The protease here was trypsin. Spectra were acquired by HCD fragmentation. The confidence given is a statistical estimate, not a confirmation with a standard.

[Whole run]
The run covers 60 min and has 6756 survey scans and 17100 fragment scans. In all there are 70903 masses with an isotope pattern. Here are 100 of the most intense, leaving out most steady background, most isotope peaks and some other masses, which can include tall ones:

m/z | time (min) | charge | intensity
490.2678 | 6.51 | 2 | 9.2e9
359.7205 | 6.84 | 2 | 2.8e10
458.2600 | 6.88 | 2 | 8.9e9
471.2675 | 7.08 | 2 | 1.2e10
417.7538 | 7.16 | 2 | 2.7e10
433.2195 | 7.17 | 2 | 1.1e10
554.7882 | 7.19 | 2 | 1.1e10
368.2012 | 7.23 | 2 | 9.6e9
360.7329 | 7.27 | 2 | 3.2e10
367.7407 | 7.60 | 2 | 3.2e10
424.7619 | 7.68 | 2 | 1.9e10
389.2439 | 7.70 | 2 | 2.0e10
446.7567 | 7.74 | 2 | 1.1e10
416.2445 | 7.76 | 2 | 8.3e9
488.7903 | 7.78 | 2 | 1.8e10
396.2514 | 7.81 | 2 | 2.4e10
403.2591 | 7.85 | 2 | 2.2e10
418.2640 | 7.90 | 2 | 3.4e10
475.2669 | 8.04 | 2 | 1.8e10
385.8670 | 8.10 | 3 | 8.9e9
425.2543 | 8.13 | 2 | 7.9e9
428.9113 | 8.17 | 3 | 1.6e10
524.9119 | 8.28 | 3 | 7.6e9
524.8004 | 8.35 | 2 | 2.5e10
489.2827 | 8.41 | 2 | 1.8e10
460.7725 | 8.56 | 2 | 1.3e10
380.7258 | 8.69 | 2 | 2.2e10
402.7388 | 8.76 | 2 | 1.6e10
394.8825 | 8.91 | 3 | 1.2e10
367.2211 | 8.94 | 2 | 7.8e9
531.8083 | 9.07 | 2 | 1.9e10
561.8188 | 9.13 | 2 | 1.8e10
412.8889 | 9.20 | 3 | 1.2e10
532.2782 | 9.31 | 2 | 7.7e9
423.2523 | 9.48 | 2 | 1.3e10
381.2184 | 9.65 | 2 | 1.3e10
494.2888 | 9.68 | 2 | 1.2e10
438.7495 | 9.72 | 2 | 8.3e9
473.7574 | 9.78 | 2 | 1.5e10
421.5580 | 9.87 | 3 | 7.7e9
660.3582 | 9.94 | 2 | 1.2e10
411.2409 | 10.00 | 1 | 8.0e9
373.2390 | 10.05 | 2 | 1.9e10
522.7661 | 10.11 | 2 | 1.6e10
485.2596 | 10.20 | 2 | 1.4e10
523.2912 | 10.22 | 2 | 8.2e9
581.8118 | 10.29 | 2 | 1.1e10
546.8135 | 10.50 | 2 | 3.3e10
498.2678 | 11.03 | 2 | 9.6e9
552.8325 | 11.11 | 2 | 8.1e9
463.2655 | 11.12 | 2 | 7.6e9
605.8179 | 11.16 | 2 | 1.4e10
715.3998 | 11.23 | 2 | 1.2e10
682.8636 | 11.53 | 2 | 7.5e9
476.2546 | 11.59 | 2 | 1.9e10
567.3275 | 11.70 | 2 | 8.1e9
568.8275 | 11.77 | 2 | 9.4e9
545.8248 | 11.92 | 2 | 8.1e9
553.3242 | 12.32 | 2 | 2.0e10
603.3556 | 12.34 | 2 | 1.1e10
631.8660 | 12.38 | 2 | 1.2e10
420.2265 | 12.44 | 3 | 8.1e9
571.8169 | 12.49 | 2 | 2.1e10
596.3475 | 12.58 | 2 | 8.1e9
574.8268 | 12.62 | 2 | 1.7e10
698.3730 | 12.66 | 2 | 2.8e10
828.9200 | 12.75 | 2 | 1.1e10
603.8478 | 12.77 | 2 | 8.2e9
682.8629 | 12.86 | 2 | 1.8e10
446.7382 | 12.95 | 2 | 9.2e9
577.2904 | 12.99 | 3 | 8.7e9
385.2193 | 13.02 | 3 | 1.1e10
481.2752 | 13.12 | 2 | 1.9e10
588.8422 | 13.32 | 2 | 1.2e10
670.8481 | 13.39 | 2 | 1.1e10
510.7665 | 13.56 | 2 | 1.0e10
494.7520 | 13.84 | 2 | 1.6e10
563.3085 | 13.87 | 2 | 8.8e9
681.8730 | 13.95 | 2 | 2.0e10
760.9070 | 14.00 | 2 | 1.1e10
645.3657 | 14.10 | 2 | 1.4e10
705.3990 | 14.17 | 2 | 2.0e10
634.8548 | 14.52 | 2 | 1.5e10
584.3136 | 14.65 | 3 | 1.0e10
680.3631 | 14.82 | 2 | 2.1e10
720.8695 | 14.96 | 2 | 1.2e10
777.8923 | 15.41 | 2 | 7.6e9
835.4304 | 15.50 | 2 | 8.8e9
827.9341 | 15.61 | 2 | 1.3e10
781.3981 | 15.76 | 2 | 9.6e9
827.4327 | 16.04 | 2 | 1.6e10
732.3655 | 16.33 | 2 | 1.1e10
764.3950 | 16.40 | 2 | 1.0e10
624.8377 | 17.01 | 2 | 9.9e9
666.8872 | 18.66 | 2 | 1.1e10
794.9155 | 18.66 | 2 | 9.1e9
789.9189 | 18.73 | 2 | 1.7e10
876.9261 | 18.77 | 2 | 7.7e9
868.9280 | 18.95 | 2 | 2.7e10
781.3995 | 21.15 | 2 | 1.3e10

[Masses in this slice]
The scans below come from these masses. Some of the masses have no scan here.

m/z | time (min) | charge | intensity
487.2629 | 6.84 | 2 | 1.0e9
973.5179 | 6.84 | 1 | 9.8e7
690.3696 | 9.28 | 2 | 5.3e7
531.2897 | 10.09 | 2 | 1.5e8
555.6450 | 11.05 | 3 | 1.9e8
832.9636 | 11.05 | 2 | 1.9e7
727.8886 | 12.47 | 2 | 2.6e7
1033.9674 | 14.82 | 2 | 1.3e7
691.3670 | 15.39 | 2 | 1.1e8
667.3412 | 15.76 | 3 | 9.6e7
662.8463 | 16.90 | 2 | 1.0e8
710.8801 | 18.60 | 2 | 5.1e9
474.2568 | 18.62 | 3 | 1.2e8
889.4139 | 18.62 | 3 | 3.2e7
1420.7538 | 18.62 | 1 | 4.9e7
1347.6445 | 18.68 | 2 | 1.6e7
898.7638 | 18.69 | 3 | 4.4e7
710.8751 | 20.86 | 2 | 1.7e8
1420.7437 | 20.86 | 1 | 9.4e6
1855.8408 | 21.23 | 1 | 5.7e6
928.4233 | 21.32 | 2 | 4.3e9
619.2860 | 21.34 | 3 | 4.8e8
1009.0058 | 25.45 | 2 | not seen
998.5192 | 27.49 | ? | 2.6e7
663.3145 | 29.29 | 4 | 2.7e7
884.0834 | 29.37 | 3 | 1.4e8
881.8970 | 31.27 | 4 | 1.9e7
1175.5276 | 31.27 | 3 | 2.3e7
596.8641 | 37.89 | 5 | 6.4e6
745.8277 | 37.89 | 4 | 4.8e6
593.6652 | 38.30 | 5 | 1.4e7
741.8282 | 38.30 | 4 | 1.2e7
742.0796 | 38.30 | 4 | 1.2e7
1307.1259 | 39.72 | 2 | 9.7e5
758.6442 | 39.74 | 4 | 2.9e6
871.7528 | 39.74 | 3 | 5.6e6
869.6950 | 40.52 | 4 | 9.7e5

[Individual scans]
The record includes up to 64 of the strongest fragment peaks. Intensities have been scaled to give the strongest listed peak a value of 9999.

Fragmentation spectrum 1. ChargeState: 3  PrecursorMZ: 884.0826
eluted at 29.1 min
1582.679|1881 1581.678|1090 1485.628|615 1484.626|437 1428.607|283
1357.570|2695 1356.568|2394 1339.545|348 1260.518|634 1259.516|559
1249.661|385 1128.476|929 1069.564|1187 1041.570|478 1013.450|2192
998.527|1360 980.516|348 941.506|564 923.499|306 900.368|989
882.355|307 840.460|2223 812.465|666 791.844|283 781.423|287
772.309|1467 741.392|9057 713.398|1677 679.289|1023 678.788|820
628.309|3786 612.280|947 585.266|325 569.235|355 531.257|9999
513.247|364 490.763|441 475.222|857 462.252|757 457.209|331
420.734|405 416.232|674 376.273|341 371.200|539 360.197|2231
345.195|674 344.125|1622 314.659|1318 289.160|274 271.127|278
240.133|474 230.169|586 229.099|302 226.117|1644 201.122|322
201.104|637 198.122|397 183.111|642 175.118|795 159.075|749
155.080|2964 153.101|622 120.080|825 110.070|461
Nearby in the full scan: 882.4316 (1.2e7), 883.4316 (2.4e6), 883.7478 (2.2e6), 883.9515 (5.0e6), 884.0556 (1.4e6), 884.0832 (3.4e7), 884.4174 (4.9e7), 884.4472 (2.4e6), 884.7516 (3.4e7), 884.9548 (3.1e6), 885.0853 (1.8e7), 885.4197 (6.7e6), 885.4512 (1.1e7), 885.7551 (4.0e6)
Possible peptides:
1) [TMT6plex]-DADPLVTGAPGAPMDLQC[Carbamidomethyl]HDANR, 99%
Labelled peaks: y1 175.118, y2 289.160, y3 360.197, y4 475.222, y5 612.280, y6 772.309, y7 900.368, y8 1013.450, y9 1128.476, y10 1259.516, y11 1356.568, y11 2+ 678.788, y13 1484.626, y14 1581.678, b1 345.195, b2 416.232, b3 531.257, b4 628.309, b5 741.392, b6 840.460, b7 941.506, b8 998.527, b9 1069.564, y4-H2O 457.209, y7-H2O 882.355, y11-NH3 1339.545, b3-H2O 513.247, b7-H2O 923.499, b8-H2O 980.516, a5 713.398, a6 812.465, a9 1041.570, internal PG 155.080, internal TG 159.075, internal VT-H2O 183.111, internal PM-CO 201.104, internal VT 201.122, internal GAP 226.117, internal PM 229.099, internal PMD 344.125, internal PGAPMD 569.235, internal PMDLQ 585.266, H immonium 110.070, cleaved tag 230.169, y11 2+ M+1 679.289, y10 M+1 1260.518, y11 M+1 1357.570, y13 M+1 1485.628, y14 M+1 1582.679

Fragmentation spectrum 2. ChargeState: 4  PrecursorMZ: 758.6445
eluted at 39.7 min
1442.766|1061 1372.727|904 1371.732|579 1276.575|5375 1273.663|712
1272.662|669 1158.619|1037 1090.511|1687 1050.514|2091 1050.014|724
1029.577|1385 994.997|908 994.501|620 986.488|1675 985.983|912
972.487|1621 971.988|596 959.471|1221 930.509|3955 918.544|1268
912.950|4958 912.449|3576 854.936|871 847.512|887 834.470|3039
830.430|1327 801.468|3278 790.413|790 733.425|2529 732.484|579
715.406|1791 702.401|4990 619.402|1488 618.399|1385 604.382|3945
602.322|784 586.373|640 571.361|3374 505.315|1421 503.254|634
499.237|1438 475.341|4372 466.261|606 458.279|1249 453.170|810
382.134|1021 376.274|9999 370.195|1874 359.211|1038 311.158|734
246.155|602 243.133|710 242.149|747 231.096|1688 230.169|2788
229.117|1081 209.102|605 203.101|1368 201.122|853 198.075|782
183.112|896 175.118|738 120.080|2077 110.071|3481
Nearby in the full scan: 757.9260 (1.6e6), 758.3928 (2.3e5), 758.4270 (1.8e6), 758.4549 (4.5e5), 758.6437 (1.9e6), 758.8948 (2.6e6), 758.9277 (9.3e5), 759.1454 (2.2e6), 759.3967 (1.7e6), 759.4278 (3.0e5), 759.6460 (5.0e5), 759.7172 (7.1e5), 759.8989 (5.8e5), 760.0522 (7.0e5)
Possible peptides:
1) [TMT6plex]-EVLMVEVENVAHEDFQVTEEVK[TMT6plex], 99%
Labelled peaks: y1 376.274, y2 475.341, y3 604.382, y4 733.425, y5 834.470, b1 359.211, b2 458.279, b3 571.361, b4 702.401, b5 801.468, b6 930.509, b7 1029.577, b8 1158.619, b9 1272.662, b10 1371.732, b11 1442.766, b12 2+ 790.413, b13 2+ 854.936, b14 2+ 912.449, b15 2+ 985.983, b16 2+ 1050.014, y3-H2O 586.373, internal VT-H2O 183.112, internal VT 201.122, internal TE-CO 203.101, internal AH 209.102, internal VE 229.117, internal TE 231.096, internal HED 382.134, internal AHED 453.170, H immonium 110.071, F immonium 120.080, cleaved tag 230.169, b14 2+ M+1 912.950, b15 2+ M+1 986.488, b9 M+1 1273.663, b10 M+1 1372.727

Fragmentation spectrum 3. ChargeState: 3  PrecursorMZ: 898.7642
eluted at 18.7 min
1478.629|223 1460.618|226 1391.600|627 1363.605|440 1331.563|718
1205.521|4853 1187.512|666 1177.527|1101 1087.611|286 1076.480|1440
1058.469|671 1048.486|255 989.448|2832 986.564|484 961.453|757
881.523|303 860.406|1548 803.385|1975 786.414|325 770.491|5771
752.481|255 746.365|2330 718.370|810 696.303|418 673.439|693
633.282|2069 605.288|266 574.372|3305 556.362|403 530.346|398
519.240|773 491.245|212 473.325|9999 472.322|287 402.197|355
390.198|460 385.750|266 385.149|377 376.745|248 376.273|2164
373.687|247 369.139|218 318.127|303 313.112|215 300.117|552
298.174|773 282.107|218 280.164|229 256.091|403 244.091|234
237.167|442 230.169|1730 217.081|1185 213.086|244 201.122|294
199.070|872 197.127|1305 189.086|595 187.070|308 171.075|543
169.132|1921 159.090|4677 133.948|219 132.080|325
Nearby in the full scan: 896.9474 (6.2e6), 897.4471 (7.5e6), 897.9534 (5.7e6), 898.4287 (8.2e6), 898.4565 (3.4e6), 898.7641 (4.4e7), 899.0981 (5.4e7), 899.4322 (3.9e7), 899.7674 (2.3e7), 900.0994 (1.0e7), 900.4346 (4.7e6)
Possible peptides:
1) [TMT6plex]-C[Carbamidomethyl]ENLGGESEWSETSEPVTPK[TMT6plex], 99%
Labelled peaks: y1 376.273, y2 473.325, y2 2+ 237.167, y3 574.372, y4 673.439, y5 770.491, y5 2+ 385.750, y7 986.564, y8 1087.611, b1 390.198, b2 519.240, b3 633.282, b4 746.365, b5 803.385, b6 860.406, b7 989.448, b8 1076.480, b9 1205.521, b10 1391.600, b11 1478.629, y3-H2O 556.362, y5-H2O 752.481, y5-H2O 2+ 376.745, y6-H2O 881.523, b8-H2O 1058.469, b9-H2O 1187.512, b11-H2O 1460.618, a2 491.245, a3 605.288, a4 718.370, a7 961.453, a8 1048.486, a9 1177.527, a10 1363.605, internal PV-CO 169.132, internal TS-H2O 171.075, internal GE 187.070, internal TS 189.086, internal PV 197.127, internal ES-H2O 199.070, internal VT 201.122, internal ES 217.081, internal EN 244.091, internal PVT-H2O 280.164, internal PVT 298.174, internal SET-H2O 300.117, internal SET 318.127, W immonium 159.090, cleaved tag 230.169

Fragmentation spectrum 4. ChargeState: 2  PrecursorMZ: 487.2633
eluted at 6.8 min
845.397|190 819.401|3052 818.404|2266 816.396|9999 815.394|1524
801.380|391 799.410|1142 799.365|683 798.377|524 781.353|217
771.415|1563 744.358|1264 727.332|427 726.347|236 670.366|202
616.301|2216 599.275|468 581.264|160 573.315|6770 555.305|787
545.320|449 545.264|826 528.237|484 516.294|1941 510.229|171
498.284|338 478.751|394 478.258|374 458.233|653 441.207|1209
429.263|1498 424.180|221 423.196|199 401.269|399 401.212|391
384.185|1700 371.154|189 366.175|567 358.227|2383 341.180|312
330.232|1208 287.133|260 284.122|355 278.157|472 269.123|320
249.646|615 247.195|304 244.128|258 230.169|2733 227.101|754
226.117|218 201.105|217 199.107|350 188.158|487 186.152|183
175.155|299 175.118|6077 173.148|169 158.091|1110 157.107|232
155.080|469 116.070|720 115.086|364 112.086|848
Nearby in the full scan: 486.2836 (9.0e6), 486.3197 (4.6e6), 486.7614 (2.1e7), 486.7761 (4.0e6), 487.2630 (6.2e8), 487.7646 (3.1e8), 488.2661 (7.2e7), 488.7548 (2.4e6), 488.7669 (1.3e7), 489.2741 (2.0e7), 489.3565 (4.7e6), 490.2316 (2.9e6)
Possible peptides:
1) [TMT6plex]-QASGPER, 99%
Labelled peaks: y1 175.118, y3 401.212, y4 458.233, y5 545.264, y6 616.301, b1 358.227, b2 429.263, b3 516.294, b4 573.315, b5 670.366, b6 799.410, y1-H2O 157.107, y1-NH3 158.091, y2-NH3 287.133, y3-NH3 384.185, y4-NH3 441.207, y5-NH3 528.237, y6-NH3 599.275, b3-H2O 498.284, b4-H2O 555.305, a1 330.232, a2 401.269, a4 545.320, a6 771.415, precursor-H2O 2+ 478.258, precursor-NH3 2+ 478.751, internal GP 155.080, internal PE-CO 199.107, internal PE 227.101, internal GPE 284.122, internal SGPE 371.154, R-NH3 immonium 112.086, cleaved tag 230.169

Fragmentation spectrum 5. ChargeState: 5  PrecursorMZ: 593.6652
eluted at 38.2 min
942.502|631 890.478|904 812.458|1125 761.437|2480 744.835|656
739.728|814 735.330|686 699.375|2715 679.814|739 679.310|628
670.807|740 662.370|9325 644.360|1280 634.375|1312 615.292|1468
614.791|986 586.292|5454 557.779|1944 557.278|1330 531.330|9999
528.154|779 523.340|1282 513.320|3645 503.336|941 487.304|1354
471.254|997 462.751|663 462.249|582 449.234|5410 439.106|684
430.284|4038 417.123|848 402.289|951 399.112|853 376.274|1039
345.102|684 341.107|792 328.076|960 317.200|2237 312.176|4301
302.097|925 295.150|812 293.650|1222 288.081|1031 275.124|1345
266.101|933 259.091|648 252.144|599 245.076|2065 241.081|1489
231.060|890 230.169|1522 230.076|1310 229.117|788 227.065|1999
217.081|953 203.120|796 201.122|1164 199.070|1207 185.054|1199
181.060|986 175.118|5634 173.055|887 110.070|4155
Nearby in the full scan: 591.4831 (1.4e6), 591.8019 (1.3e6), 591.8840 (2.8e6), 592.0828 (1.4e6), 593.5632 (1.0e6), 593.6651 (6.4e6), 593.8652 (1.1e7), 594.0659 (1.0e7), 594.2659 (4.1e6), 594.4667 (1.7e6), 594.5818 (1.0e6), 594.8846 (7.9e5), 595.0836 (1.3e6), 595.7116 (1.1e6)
Possible peptides:
1) [TMT6plex]-SLTMVEDNDDEEEDGDELLHHHR, 99%
Labelled peaks: y1 175.118, y2 312.176, y3 449.234, y4 586.292, y4 2+ 293.650, y5 699.375, y6 812.458, y7 2+ 471.254, y9 2+ 557.278, y10 2+ 614.791, y11 2+ 679.310, b1 317.200, b2 430.284, b3 531.330, b4 662.370, b5 761.437, b6 890.478, y2-NH3 295.150, y7-H2O 2+ 462.249, b3-H2O 513.320, b4-H2O 644.360, a2 402.289, a3 503.336, a4 634.375, internal DG 173.055, internal VE-CO 201.122, internal ED-CO 217.081, internal ED-H2O 227.065, internal VE 229.117, internal DN 230.076, internal DD 231.060, internal EE-H2O 241.081, internal ED 245.076, internal EE 259.091, internal HH 275.124, internal DGD 288.081, internal EDG 302.097, internal DND 345.102, internal EDGD 417.123, H immonium 110.070, cleaved tag 230.169, y7-H2O 2+ M+1 462.751, y10 2+ M+1 615.292, y11 2+ M+1 679.814

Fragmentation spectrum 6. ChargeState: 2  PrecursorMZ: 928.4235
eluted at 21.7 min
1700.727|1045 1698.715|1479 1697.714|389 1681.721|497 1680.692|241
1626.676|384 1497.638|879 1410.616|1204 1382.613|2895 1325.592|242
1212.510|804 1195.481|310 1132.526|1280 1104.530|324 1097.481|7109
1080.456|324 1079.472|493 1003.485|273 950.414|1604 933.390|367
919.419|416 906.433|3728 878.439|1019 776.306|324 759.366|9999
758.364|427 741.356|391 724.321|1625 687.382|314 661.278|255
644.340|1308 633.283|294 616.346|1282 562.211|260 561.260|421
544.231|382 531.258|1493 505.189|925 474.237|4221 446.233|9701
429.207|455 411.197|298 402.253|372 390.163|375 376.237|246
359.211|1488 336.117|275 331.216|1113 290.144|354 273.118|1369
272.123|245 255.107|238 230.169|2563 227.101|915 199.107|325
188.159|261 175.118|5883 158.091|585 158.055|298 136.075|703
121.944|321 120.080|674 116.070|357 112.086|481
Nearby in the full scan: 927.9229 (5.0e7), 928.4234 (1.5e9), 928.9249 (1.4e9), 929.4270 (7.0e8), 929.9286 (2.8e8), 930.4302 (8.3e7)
Possible peptides:
1) [TMT6plex]-EDGLDFPEYDGVDR, 99%
Labelled peaks: y1 175.118, y2 290.144, y4 446.233, y5 561.260, y6 724.321, y8 950.414, y9 1097.481, y10 1212.510, y11 1325.592, y12 1382.613, y13 1497.638, b1 359.211, b2 474.237, b3 531.258, b4 644.340, b5 759.366, b6 906.433, b7 1003.485, b8 1132.526, b10 1410.616, b13 1681.721, y1-NH3 158.091, y2-NH3 273.118, y4-NH3 429.207, y5-NH3 544.231, y8-NH3 933.390, y9-H2O 1079.472, y9-NH3 1080.456, y10-NH3 1195.481, b5-H2O 741.356, a1 331.216, a4 616.346, a6 878.439, a8 1104.530, precursor-H2O 2+ 919.419, internal PE-CO 199.107, internal PE 227.101, internal DGV 272.123, internal YDG 336.117, internal PEY 390.163, internal PEYD 505.189, internal PEYDG 562.211, internal PEYDGV 661.278, R-NH3 immonium 112.086, F immonium 120.080, Y immonium 136.075, cleaved tag 230.169

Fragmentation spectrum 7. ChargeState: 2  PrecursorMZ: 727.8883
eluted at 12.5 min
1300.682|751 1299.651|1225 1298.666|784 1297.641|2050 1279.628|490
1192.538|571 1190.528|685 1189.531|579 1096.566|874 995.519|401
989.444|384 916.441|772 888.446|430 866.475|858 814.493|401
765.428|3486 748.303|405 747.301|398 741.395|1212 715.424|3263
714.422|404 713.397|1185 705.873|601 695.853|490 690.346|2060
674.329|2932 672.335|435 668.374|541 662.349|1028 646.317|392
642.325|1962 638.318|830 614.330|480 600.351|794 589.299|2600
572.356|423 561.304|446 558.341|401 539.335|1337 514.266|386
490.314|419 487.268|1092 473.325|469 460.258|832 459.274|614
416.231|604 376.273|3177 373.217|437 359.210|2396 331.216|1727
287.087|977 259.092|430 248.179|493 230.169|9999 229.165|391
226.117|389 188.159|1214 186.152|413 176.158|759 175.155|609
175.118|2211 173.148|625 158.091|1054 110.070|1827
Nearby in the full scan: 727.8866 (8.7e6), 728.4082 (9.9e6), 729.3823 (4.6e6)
Possible peptides:
1) [TMT6plex]-ETETLM[Oxidation]EK[TMT6plex], 99%
Labelled peaks: y1 376.273, y4 765.428, y5 866.475, y6 995.519, y7 1096.566, b1 359.210, b2 460.258, b3 589.299, b4 690.346, b4-H2O 672.335, a1 331.216, a3 561.304, a4 662.349, cleaved tag 230.169

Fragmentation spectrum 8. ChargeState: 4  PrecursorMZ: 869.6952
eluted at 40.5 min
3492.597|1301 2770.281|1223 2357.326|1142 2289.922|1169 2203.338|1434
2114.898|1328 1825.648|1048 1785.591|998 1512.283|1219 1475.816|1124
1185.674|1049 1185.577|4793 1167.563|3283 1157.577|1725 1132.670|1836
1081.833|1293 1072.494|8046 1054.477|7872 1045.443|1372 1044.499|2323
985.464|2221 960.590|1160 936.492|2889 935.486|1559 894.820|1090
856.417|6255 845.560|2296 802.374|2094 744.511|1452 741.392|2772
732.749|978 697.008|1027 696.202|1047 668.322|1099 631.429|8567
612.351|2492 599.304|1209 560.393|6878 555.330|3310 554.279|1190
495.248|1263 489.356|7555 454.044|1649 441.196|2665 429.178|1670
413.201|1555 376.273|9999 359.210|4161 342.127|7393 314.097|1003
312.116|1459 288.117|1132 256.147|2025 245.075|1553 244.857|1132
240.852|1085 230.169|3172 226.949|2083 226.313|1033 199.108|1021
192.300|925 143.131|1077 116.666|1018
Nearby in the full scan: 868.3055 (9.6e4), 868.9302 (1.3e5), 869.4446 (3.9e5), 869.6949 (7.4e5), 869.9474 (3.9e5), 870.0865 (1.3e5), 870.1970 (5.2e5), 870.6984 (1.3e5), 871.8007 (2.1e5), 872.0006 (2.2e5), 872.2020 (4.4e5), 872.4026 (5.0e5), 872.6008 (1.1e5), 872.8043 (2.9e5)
Possible peptides:
1) [TMT6plex]-EPVGEDESIPEDVLNFDDLTADTLAALK[TMT6plex] as its M+1 isotope, 98%
Labelled peaks: y1 376.273, y2 489.356, y3 560.393, y4 631.429, y5 744.511, y6 845.560, y7 960.590, y9 1132.670, y12 1475.816, b1 359.210, b3 555.330, b4 612.351, b5 741.392, b6 856.417, b7 985.464, b8 1072.494, b9 1185.577, b8-H2O 1054.477, b9-H2O 1167.563, a8 1044.499, a9 1157.577, internal ED 245.075, internal TAD 288.117, internal PED 342.127, internal PEDV 441.196, internal PEDVL 554.279, internal PEDVLN 668.322, cleaved tag 230.169

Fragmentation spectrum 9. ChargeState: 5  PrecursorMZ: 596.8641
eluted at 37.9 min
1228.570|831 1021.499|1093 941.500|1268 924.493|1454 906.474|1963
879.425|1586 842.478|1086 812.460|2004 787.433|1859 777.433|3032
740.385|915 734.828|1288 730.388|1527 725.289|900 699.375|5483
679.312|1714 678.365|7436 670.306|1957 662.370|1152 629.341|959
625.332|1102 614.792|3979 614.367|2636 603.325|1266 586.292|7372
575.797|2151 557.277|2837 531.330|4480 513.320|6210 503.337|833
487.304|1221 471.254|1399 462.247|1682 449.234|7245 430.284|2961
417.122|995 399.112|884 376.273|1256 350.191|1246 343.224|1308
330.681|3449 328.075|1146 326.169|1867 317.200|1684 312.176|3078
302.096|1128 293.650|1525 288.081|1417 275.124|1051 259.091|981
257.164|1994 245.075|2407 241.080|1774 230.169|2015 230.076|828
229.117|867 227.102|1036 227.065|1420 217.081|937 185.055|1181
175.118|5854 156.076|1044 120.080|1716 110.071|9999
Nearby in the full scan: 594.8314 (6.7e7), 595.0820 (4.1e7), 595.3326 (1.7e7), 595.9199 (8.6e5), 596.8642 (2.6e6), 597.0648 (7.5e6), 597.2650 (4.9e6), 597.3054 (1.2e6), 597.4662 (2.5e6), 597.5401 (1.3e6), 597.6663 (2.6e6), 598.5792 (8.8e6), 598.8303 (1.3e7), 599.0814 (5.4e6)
Against scan 5, this peptide measures about 15.99 Da heavier. Recurring here: that scan's y4, y4 2+, y5, y6, y7 2+, y9 2+, y10 2+ and y11 2+. Shifted by that mass: scan 5's b4 to 678.365, b5 to 777.433, b6 to 906.474.
Possible peptides:
1) [TMT6plex]-SLTM[Oxidation]VEDNDDEEEDGDELLHHHR, 99%
Labelled peaks: y1 175.118, y2 312.176, y3 449.234, y4 586.292, y4 2+ 293.650, y5 699.375, y5 2+ 350.191, y6 812.460, y7 941.500, y7 2+ 471.254, y9 2+ 557.277, y10 1228.570, y10 2+ 614.792, y11 2+ 679.312, b1 317.200, b2 430.284, b3 531.330, b4 678.365, b5 777.433, b6 906.474, b7 1021.499, y7-H2O 2+ 462.247, y11-H2O 2+ 670.306, y12-H2O 2+ 734.828, b3-H2O 513.320, b4-CH4SO 614.367, b6-CH4SO 842.478, a3 503.337, internal ED-CO 217.081, internal ED-H2O 227.065, internal VE 229.117, internal DN 230.076, internal EE-H2O 241.080, internal ED 245.075, internal EE 259.091, internal HH 275.124, internal DGD 288.081, internal EDG 302.096, internal EDGD 417.122, H immonium 110.071, cleaved tag 230.169

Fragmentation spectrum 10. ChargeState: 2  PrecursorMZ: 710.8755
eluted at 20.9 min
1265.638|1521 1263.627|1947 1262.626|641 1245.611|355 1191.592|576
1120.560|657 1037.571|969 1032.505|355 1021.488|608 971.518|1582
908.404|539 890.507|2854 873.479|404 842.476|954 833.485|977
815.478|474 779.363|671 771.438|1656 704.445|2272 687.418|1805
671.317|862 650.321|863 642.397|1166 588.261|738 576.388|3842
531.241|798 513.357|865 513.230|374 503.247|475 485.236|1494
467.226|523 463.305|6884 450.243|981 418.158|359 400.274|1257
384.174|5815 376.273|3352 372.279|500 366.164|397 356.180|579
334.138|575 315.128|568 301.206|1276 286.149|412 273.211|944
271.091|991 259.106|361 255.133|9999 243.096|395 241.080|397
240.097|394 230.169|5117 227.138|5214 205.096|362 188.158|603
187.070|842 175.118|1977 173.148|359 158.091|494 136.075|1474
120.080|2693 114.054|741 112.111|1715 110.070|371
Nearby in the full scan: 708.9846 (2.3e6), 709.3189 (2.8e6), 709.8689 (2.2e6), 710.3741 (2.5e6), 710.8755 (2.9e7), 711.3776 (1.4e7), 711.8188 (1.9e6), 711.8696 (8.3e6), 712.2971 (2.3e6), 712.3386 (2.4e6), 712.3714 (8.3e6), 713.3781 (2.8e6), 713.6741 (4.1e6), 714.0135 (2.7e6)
Possible peptides:
1) [TMT6plex]-AVLEEAEFQR, 90%
Labelled peaks: y1 175.118, y3 450.243, y5 650.321, y6 779.363, y7 908.404, y8 1021.488, y9 1120.560, b1 301.206, b2 400.274, b3 513.357, b4 642.397, b5 771.438, b6 842.476, b7 971.518, y1-NH3 158.091, y2-NH3 286.149, a1 273.211, a2 372.279, F immonium 120.080, cleaved tag 230.169

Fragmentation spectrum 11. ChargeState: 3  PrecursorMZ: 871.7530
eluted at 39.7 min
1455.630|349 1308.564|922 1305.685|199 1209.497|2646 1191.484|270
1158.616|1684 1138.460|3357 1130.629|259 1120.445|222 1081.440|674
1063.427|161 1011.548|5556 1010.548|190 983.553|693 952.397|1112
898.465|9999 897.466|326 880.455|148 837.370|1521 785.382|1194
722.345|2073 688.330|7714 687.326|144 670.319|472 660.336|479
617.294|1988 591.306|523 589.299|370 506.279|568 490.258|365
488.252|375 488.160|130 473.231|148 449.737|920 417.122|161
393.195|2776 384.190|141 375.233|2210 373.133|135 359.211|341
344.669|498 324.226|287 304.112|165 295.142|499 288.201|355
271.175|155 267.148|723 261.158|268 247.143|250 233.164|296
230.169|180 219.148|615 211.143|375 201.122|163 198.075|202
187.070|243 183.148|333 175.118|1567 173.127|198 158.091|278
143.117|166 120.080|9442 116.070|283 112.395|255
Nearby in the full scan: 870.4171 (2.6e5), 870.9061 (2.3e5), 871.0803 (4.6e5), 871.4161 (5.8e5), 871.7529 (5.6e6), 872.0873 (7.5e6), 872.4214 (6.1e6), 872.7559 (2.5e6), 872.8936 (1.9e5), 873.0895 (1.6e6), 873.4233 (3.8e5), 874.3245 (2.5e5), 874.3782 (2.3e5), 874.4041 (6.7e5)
Possible peptides:
1) [TMT6plex]-EEEAPLLFFVAGEDDMTDSLR, 99%
Labelled peaks: y1 175.118, y2 288.201, y3 375.233, y4 490.258, y5 591.306, y6 722.345, y7 837.370, y8 952.397, y9 1081.440, y10 1138.460, y11 1209.497, y12 1308.564, y13 1455.630, b1 359.211, b2 488.252, b3 617.294, b4 688.330, b5 785.382, b6 898.465, b7 1011.548, b8 1158.616, b9 1305.685, y1-NH3 158.091, y2-NH3 271.175, y4-NH3 473.231, y9-H2O 1063.427, y10-H2O 1120.445, y11-H2O 1191.484, b4-H2O 670.319, b6-H2O 880.455, a3 589.299, a4 660.336, a7 983.553, a8 1130.629, internal SL-CO 173.127, internal PL-CO 183.148, internal GE 187.070, internal SL 201.122, internal PL 211.143, internal FV-CO 219.148, internal LF-CO 233.164, internal FV 247.143, internal LF 261.158, internal FF-CO 267.148, internal FF 295.142, internal TDS 304.112, internal PLL 324.226, internal AGED 373.133, internal GEDD 417.122, F immonium 120.080, cleaved tag 230.169

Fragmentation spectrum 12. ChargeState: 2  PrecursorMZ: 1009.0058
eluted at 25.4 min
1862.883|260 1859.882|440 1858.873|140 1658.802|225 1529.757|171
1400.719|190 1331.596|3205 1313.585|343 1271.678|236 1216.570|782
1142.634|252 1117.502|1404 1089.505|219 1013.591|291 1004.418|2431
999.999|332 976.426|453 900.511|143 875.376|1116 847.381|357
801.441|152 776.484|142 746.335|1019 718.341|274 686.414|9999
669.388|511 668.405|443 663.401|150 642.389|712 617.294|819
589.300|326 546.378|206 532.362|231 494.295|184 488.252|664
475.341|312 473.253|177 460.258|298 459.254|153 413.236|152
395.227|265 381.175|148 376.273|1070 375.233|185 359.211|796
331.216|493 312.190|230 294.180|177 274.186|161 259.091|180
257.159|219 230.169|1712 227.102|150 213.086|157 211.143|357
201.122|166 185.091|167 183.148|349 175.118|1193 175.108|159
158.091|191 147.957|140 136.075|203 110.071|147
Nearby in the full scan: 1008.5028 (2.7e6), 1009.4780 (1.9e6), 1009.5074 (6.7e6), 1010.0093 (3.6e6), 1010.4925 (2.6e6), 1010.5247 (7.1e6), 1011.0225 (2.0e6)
Possible peptides:
1) [TMT6plex]-EEEEEELVDPLTTVR, 99%
Labelled peaks: y1 175.118, y2 274.186, y3 375.233, y6 686.414, y7 801.441, y8 900.511, y9 1013.591, y10 1142.634, y11 1271.678, y12 1400.719, y13 1529.757, y14 1658.802, b1 359.211, b2 488.252, b3 617.294, b4 746.335, b5 875.376, b6 1004.418, b7 1117.502, b8 1216.570, b9 1331.596, y1-NH3 158.091, y2-NH3 257.159, y4-NH3 459.254, y6-H2O 668.405, y6-NH3 669.388, b9-H2O 1313.585, a1 331.216, a2 460.258, a3 589.300, a4 718.341, a5 847.381, a6 976.426, a7 1089.505, precursor-H2O 2+ 999.999, internal PL-CO 183.148, internal DP-CO 185.091, internal TV 201.122, internal PL 211.143, internal DP 213.086, internal EE 259.091, internal PLT-H2O 294.180, internal PLT 312.190, internal PLTT 413.236, cleaved tag 230.169

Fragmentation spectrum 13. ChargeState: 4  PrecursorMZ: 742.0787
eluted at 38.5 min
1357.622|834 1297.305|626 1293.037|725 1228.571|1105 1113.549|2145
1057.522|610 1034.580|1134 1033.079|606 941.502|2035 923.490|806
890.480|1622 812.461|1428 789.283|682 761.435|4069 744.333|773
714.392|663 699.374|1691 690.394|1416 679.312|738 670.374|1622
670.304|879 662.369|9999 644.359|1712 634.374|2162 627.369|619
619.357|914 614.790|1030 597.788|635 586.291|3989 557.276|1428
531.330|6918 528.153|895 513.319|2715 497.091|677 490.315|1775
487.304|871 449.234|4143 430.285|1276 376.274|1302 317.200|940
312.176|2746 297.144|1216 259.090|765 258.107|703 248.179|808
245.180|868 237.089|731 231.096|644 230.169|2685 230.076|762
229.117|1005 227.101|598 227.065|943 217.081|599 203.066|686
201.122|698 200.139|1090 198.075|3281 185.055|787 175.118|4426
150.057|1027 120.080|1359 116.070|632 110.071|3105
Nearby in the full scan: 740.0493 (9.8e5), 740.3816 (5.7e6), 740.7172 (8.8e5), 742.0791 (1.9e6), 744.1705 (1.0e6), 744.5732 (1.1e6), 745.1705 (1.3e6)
Possible peptides:
1) [TMT6plex]-SLTMVEDNDDEEEDGDELLHHHR as its M+1 isotope, 98%
Labelled peaks: y1 175.118, y2 312.176, y3 449.234, y4 586.291, y5 699.374, y6 812.461, y7 941.502, y9 1113.549, y9 2+ 557.276, y10 1228.571, y10 2+ 614.790, y11 1357.622, y11 2+ 679.312, b1 317.200, b2 430.285, b3 531.330, b4 662.369, b5 761.435, b6 890.480, y7-H2O 923.490, y11-H2O 2+ 670.304, b3-H2O 513.319, b4-H2O 644.359, a4 634.374, internal VE-CO 201.122, internal VE 229.117, internal DN 230.076, internal EE-CO 231.096, internal EE 259.090, H immonium 110.071, cleaved tag 230.169

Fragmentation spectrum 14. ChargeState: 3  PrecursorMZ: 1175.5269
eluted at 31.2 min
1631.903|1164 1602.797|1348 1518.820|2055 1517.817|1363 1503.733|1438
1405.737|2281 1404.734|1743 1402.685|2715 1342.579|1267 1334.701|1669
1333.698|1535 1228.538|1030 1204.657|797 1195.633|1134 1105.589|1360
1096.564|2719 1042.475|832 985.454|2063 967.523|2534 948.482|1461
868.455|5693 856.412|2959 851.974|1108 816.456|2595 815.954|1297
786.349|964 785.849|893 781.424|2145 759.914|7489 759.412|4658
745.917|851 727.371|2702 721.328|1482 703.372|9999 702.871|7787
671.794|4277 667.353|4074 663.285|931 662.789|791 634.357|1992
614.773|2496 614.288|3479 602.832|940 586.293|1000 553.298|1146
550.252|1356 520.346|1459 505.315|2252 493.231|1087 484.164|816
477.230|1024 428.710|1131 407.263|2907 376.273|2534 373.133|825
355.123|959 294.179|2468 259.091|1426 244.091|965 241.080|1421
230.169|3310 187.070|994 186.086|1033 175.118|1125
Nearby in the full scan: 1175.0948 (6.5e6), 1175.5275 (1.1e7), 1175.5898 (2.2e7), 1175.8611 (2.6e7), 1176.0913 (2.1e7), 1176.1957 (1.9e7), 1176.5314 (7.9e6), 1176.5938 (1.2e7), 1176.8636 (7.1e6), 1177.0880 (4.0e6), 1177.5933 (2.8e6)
Possible peptides:
1) [TMT6plex]-SC[Carbamidomethyl]HLEEGGENVEEGGEEEEVEVSFEEK[TMT6plex], 99%
Labelled peaks: y1 376.273, y2 505.315, y3 634.357, y4 781.424, y5 868.455, y6 967.523, y7 1096.564, y8 1195.633, b2 477.230, b3 614.288, b4 727.371, b5 856.412, b5 2+ 428.710, b6 985.454, b6 2+ 493.231, b7 1042.475, b8 2+ 550.252, b9 1228.538, b9 2+ 614.773, b10 1342.579, b10 2+ 671.794, b11 2+ 721.328, b12 2+ 785.849, b10-H2O 2+ 662.789, b10-NH3 2+ 663.285, a3 586.293, internal EGG 244.091, internal EEGG 373.133, cleaved tag 230.169, b12 2+ M+1 786.349

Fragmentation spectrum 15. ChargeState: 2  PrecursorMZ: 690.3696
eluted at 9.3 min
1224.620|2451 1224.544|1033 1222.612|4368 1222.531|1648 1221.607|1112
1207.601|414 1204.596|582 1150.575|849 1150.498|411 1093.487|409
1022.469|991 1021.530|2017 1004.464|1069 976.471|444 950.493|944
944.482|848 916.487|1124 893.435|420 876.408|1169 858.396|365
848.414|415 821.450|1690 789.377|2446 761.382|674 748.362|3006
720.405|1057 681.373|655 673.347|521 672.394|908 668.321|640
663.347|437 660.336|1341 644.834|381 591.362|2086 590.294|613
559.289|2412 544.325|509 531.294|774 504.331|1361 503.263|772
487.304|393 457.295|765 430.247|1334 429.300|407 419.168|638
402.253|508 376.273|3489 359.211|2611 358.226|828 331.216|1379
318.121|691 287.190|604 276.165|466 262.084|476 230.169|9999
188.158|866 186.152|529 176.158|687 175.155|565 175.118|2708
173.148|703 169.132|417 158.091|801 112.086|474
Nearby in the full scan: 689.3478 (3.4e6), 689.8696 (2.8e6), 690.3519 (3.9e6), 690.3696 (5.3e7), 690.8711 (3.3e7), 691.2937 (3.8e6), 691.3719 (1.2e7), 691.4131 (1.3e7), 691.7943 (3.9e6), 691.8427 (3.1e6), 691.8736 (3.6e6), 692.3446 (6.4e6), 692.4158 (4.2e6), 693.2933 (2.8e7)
Possible peptides:
1) [TMT6plex]-EAETESQK[TMT6plex], 99%
Labelled peaks: y1 376.273, y2 504.331, y3 591.362, y4 720.405, y5 821.450, y6 950.493, y7 1021.530, b1 359.211, b2 430.247, b3 559.289, b4 660.336, b5 789.377, b6 876.408, b7 1004.464, y2-NH3 487.304, b6-H2O 858.396, a1 331.216, a2 402.253, a3 531.294, a5 761.382, a6 848.414, a7 976.471, cleaved tag 230.169
Likely also present: [TMT6plex]-GSESTGPVTC[Carbamidomethyl]R (2+), giving y1 175.118, b3 503.263, b4 590.294, b6 748.362, b8 944.482, y10 1093.487

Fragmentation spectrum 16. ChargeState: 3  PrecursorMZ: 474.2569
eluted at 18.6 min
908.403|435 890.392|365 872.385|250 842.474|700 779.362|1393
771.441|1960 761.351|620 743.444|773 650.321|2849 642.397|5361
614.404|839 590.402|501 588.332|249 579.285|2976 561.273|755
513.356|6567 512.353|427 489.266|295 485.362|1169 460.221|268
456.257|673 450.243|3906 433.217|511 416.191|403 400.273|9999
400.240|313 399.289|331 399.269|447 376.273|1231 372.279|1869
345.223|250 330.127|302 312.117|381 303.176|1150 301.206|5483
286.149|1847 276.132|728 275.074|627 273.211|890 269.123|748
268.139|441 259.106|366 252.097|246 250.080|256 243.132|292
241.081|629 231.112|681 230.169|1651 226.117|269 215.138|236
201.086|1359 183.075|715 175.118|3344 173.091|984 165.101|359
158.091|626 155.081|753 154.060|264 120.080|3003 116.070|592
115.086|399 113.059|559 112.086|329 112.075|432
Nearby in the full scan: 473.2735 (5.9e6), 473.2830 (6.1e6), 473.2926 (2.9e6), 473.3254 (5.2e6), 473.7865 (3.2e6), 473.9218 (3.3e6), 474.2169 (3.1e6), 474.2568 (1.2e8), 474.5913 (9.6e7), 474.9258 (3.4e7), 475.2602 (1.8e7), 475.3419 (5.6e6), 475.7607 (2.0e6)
Same neutral mass as scan 10, at another charge, but 2 min earlier. Shared peaks include scan 10's b4, b5, b6, y1, y3, y5, y6 and y7.
Possible peptides:
1) [TMT6plex]-AVLEEAEFQR, 99%
Labelled peaks: y1 175.118, y2 303.176, y3 450.243, y4 579.285, y5 650.321, y6 779.362, y7 908.403, b1 301.206, b2 400.273, b3 513.356, b4 642.397, b5 771.441, b6 842.474, y1-NH3 158.091, y2-NH3 286.149, y3-NH3 433.217, y4-H2O 561.273, y6-H2O 761.351, y7-H2O 890.392, a1 273.211, a2 372.279, a3 485.362, a4 614.404, a5 743.444, internal EA-CO 173.091, internal EA-H2O 183.075, internal EA 201.086, internal LE-CO 215.138, internal LE 243.132, internal FQ 276.132, internal EEA-H2O 312.117, internal EEA 330.127, R-NH3 immonium 112.086, F immonium 120.080, cleaved tag 230.169

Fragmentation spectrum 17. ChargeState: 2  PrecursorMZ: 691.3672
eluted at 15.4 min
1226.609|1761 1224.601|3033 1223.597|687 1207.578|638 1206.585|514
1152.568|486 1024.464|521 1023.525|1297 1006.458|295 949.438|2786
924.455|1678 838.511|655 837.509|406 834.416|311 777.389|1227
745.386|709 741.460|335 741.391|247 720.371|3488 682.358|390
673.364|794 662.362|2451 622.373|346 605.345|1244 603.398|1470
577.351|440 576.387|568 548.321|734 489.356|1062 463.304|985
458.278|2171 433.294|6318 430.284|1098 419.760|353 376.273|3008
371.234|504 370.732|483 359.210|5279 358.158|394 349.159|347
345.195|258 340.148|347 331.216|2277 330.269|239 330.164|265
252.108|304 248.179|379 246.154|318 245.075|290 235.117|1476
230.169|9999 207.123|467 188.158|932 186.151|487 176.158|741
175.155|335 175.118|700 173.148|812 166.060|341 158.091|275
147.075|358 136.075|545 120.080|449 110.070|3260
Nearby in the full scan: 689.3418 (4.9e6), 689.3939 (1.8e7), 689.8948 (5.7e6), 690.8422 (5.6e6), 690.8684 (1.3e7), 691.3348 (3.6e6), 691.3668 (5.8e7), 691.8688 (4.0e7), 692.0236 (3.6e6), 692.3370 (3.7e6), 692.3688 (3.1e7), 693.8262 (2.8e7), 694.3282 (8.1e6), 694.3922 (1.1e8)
Possible peptides:
1) [TMT6plex]-EVFDNDGK[TMT6plex], 99%
Labelled peaks: y1 376.273, y2 433.294, y3 548.321, y4 662.362, y5 777.389, y6 924.455, y7 1023.525, b1 359.210, b2 458.278, b3 605.345, b4 720.371, b5 834.416, b6 949.438, b7 1006.458, a1 331.216, a2 430.284, a3 577.351, precursor-H2O 2+ 682.358, F immonium 120.080, cleaved tag 230.169

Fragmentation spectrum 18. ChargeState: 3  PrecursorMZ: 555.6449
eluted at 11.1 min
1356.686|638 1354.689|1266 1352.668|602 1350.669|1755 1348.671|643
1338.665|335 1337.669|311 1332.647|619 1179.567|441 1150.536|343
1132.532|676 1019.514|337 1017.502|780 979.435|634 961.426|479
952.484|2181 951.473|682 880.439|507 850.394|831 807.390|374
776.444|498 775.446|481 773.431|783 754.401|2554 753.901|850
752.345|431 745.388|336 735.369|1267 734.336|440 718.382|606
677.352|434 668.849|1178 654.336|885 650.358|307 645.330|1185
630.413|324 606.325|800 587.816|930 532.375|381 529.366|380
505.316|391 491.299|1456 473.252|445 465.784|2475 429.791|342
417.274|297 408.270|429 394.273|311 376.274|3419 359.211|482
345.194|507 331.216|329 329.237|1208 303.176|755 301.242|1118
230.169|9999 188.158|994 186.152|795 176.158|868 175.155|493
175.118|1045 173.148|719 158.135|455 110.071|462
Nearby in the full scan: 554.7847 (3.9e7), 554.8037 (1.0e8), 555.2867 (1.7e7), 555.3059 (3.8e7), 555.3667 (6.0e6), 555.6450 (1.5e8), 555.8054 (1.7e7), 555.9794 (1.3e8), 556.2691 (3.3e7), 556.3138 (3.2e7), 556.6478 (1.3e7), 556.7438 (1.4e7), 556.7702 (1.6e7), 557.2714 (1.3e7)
Possible peptides:
1) [TMT6plex]-VK[TMT6plex]EDEDDK[TMT6plex], 99%
Labelled peaks: y1 376.274, y2 491.299, y3 606.325, y4 735.369, y5 850.394, y6 979.435, y7 2+ 668.849, b1 329.237, b3 2+ 408.270, b4 2+ 465.784, b6 2+ 587.816, b7 2+ 645.330, y6-H2O 961.426, a1 301.242, cleaved tag 230.169

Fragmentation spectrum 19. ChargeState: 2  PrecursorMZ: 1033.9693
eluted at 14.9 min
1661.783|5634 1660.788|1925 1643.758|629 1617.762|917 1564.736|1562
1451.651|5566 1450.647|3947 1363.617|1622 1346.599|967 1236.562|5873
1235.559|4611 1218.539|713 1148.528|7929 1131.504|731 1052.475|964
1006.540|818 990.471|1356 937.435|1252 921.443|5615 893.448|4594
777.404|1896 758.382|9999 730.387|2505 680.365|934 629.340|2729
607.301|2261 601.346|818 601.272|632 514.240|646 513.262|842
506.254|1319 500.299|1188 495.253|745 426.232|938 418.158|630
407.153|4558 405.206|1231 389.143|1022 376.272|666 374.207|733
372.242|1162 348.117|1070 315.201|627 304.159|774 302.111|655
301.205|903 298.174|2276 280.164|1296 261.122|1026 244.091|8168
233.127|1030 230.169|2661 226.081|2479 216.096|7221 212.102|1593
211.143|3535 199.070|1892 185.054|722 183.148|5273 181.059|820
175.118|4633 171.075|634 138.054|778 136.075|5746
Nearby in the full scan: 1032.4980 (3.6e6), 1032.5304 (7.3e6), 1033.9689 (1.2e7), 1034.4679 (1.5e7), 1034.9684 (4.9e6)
Possible peptides:
1) NEYPLSQSPNC[Carbamidomethyl]GITTTER, 99%
Labelled peaks: y1 175.118, y2 304.159, y3 405.206, y4 506.254, y5 607.301, y7 777.404, y8 937.435, y10 1148.528, y11 1235.559, y12 1363.617, y13 1450.647, y15 1660.788, b2 244.091, b3 407.153, y10-NH3 1131.504, y11-NH3 1218.539, y12-NH3 1346.599, y15-NH3 1643.758, b2-H2O 226.081, b3-H2O 389.143, a2 216.096, internal PL-CO 183.148, internal PL 211.143, internal PN 212.102, internal YP-CO 233.127, internal YP 261.122, internal PLS-H2O 280.164, internal PLS 298.174, internal YPL 374.207, internal PLSQ 426.232, internal PLSQS 513.262, Y immonium 136.075, y11 M+1 1236.562, y13 M+1 1451.651

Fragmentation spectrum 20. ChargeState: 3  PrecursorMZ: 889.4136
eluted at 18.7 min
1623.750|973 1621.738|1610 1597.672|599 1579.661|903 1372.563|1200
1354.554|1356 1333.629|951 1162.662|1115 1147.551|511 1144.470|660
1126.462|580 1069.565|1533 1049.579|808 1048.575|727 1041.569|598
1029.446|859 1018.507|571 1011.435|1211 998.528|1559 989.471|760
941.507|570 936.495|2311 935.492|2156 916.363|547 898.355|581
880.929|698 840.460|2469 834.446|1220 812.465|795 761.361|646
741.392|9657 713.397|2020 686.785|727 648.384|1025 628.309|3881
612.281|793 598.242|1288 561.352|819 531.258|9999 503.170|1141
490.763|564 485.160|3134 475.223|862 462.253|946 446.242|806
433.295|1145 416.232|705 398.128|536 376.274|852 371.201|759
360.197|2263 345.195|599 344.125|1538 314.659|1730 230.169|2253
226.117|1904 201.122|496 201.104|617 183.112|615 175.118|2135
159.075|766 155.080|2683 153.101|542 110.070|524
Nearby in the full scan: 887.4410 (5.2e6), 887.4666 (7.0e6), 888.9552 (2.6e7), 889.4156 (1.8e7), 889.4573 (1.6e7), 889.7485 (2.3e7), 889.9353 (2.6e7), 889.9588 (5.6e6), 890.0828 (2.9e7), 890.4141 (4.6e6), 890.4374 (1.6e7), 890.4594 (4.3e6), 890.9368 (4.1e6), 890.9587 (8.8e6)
Compared with scan 1, this peptide measures about 15.99 Da heavier. Recurring here: scan 1's b5, b6, b7, b8, b9, y1, y3 and y4. Moved by the same mass, divided by the ion's charge: scan 1's y7 to 916.363, y8 to 1029.446, y9 to 1144.470, y11 to 1372.563, y11 2+ to 686.785.
Possible peptides:
1) [TMT6plex]-DADPLVTGAPGAPMDLQC[Carbamidomethyl]H[Oxidation]DANR, 85%
2) [TMT6plex]-DADPLVTGAPGAPM[Oxidation]DLQC[Carbamidomethyl]HDANR, 10%
Labelled peaks for the first candidate: y1 175.118, y3 360.197, y4 475.223, y7 916.363, y8 1029.446, y9 1144.470, y11 1372.563, y11 2+ 686.785, y14 1597.672, b1 345.195, b2 416.232, b3 531.258, b4 628.309, b5 741.392, b6 840.460, b7 941.507, b8 998.528, b9 1069.565, y7-H2O 898.355, y8-H2O 1011.435, y9-H2O 1126.462, y11-H2O 1354.554, y14-H2O 1579.661, a5 713.397, a6 812.465, a9 1041.569, internal PG 155.080, internal TG 159.075, internal VT-H2O 183.112, internal VT 201.122, internal GAP 226.117, internal PMD 344.125, H immonium 110.070, cleaved tag 230.169
Likely also present: [TMT6plex]-SEWEEVTNTAVER (2+), giving b2 446.242, b4 761.361, b6 989.471, y9 1018.507, y10 1147.551, y11 1333.629

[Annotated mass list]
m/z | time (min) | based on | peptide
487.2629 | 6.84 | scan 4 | [TMT6plex]-QASGPER
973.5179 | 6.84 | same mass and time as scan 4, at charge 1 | [TMT6plex]-QASGPER
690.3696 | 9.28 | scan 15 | [TMT6plex]-EAETESQK[TMT6plex]
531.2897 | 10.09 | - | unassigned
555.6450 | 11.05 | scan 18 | [TMT6plex]-VK[TMT6plex]EDEDDK[TMT6plex]
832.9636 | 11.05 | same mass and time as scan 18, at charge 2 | [TMT6plex]-VK[TMT6plex]EDEDDK[TMT6plex]
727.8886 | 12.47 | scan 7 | [TMT6plex]-ETETLM[Oxidation]EK[TMT6plex]
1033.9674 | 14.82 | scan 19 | NEYPLSQSPNC[Carbamidomethyl]GITTTER
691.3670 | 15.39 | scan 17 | [TMT6plex]-EVFDNDGK[TMT6plex]
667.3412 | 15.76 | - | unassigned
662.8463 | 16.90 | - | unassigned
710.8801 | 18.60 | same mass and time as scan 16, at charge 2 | [TMT6plex]-AVLEEAEFQR
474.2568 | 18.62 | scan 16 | [TMT6plex]-AVLEEAEFQR
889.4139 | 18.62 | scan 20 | [TMT6plex]-DADPLVTGAPGAPMDLQC[Carbamidomethyl]H[Oxidation]DANR (site uncertain)
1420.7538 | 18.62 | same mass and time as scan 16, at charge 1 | [TMT6plex]-AVLEEAEFQR
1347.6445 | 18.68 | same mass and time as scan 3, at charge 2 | [TMT6plex]-C[Carbamidomethyl]ENLGGESEWSETSEPVTPK[TMT6plex]
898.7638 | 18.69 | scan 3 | [TMT6plex]-C[Carbamidomethyl]ENLGGESEWSETSEPVTPK[TMT6plex]
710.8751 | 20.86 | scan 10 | [TMT6plex]-AVLEEAEFQR
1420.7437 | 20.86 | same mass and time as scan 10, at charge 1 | [TMT6plex]-AVLEEAEFQR
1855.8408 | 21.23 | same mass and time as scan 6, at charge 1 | [TMT6plex]-EDGLDFPEYDGVDR
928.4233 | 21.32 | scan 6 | [TMT6plex]-EDGLDFPEYDGVDR
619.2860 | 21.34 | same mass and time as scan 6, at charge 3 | [TMT6plex]-EDGLDFPEYDGVDR
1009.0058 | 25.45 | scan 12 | [TMT6plex]-EEEEEELVDPLTTVR
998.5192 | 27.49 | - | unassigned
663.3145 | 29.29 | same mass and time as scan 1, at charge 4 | [TMT6plex]-DADPLVTGAPGAPMDLQC[Carbamidomethyl]HDANR
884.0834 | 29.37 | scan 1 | [TMT6plex]-DADPLVTGAPGAPMDLQC[Carbamidomethyl]HDANR
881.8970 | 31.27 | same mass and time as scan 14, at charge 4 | [TMT6plex]-SC[Carbamidomethyl]HLEEGGENVEEGGEEEEVEVSFEEK[TMT6plex]
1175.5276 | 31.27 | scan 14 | [TMT6plex]-SC[Carbamidomethyl]HLEEGGENVEEGGEEEEVEVSFEEK[TMT6plex]
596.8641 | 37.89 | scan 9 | [TMT6plex]-SLTM[Oxidation]VEDNDDEEEDGDELLHHHR
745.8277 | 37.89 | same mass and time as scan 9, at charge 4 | [TMT6plex]-SLTM[Oxidation]VEDNDDEEEDGDELLHHHR
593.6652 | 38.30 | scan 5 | [TMT6plex]-SLTMVEDNDDEEEDGDELLHHHR
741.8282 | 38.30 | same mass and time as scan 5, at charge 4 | [TMT6plex]-SLTMVEDNDDEEEDGDELLHHHR
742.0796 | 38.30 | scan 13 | [TMT6plex]-SLTMVEDNDDEEEDGDELLHHHR as its M+1 isotope
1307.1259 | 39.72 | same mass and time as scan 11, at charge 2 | [TMT6plex]-EEEAPLLFFVAGEDDMTDSLR
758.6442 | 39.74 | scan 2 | [TMT6plex]-EVLMVEVENVAHEDFQVTEEVK[TMT6plex]
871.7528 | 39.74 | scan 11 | [TMT6plex]-EEEAPLLFFVAGEDDMTDSLR
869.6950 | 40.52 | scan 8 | [TMT6plex]-EPVGEDESIPEDVLNFDDLTADTLAALK[TMT6plex] as its M+1 isotope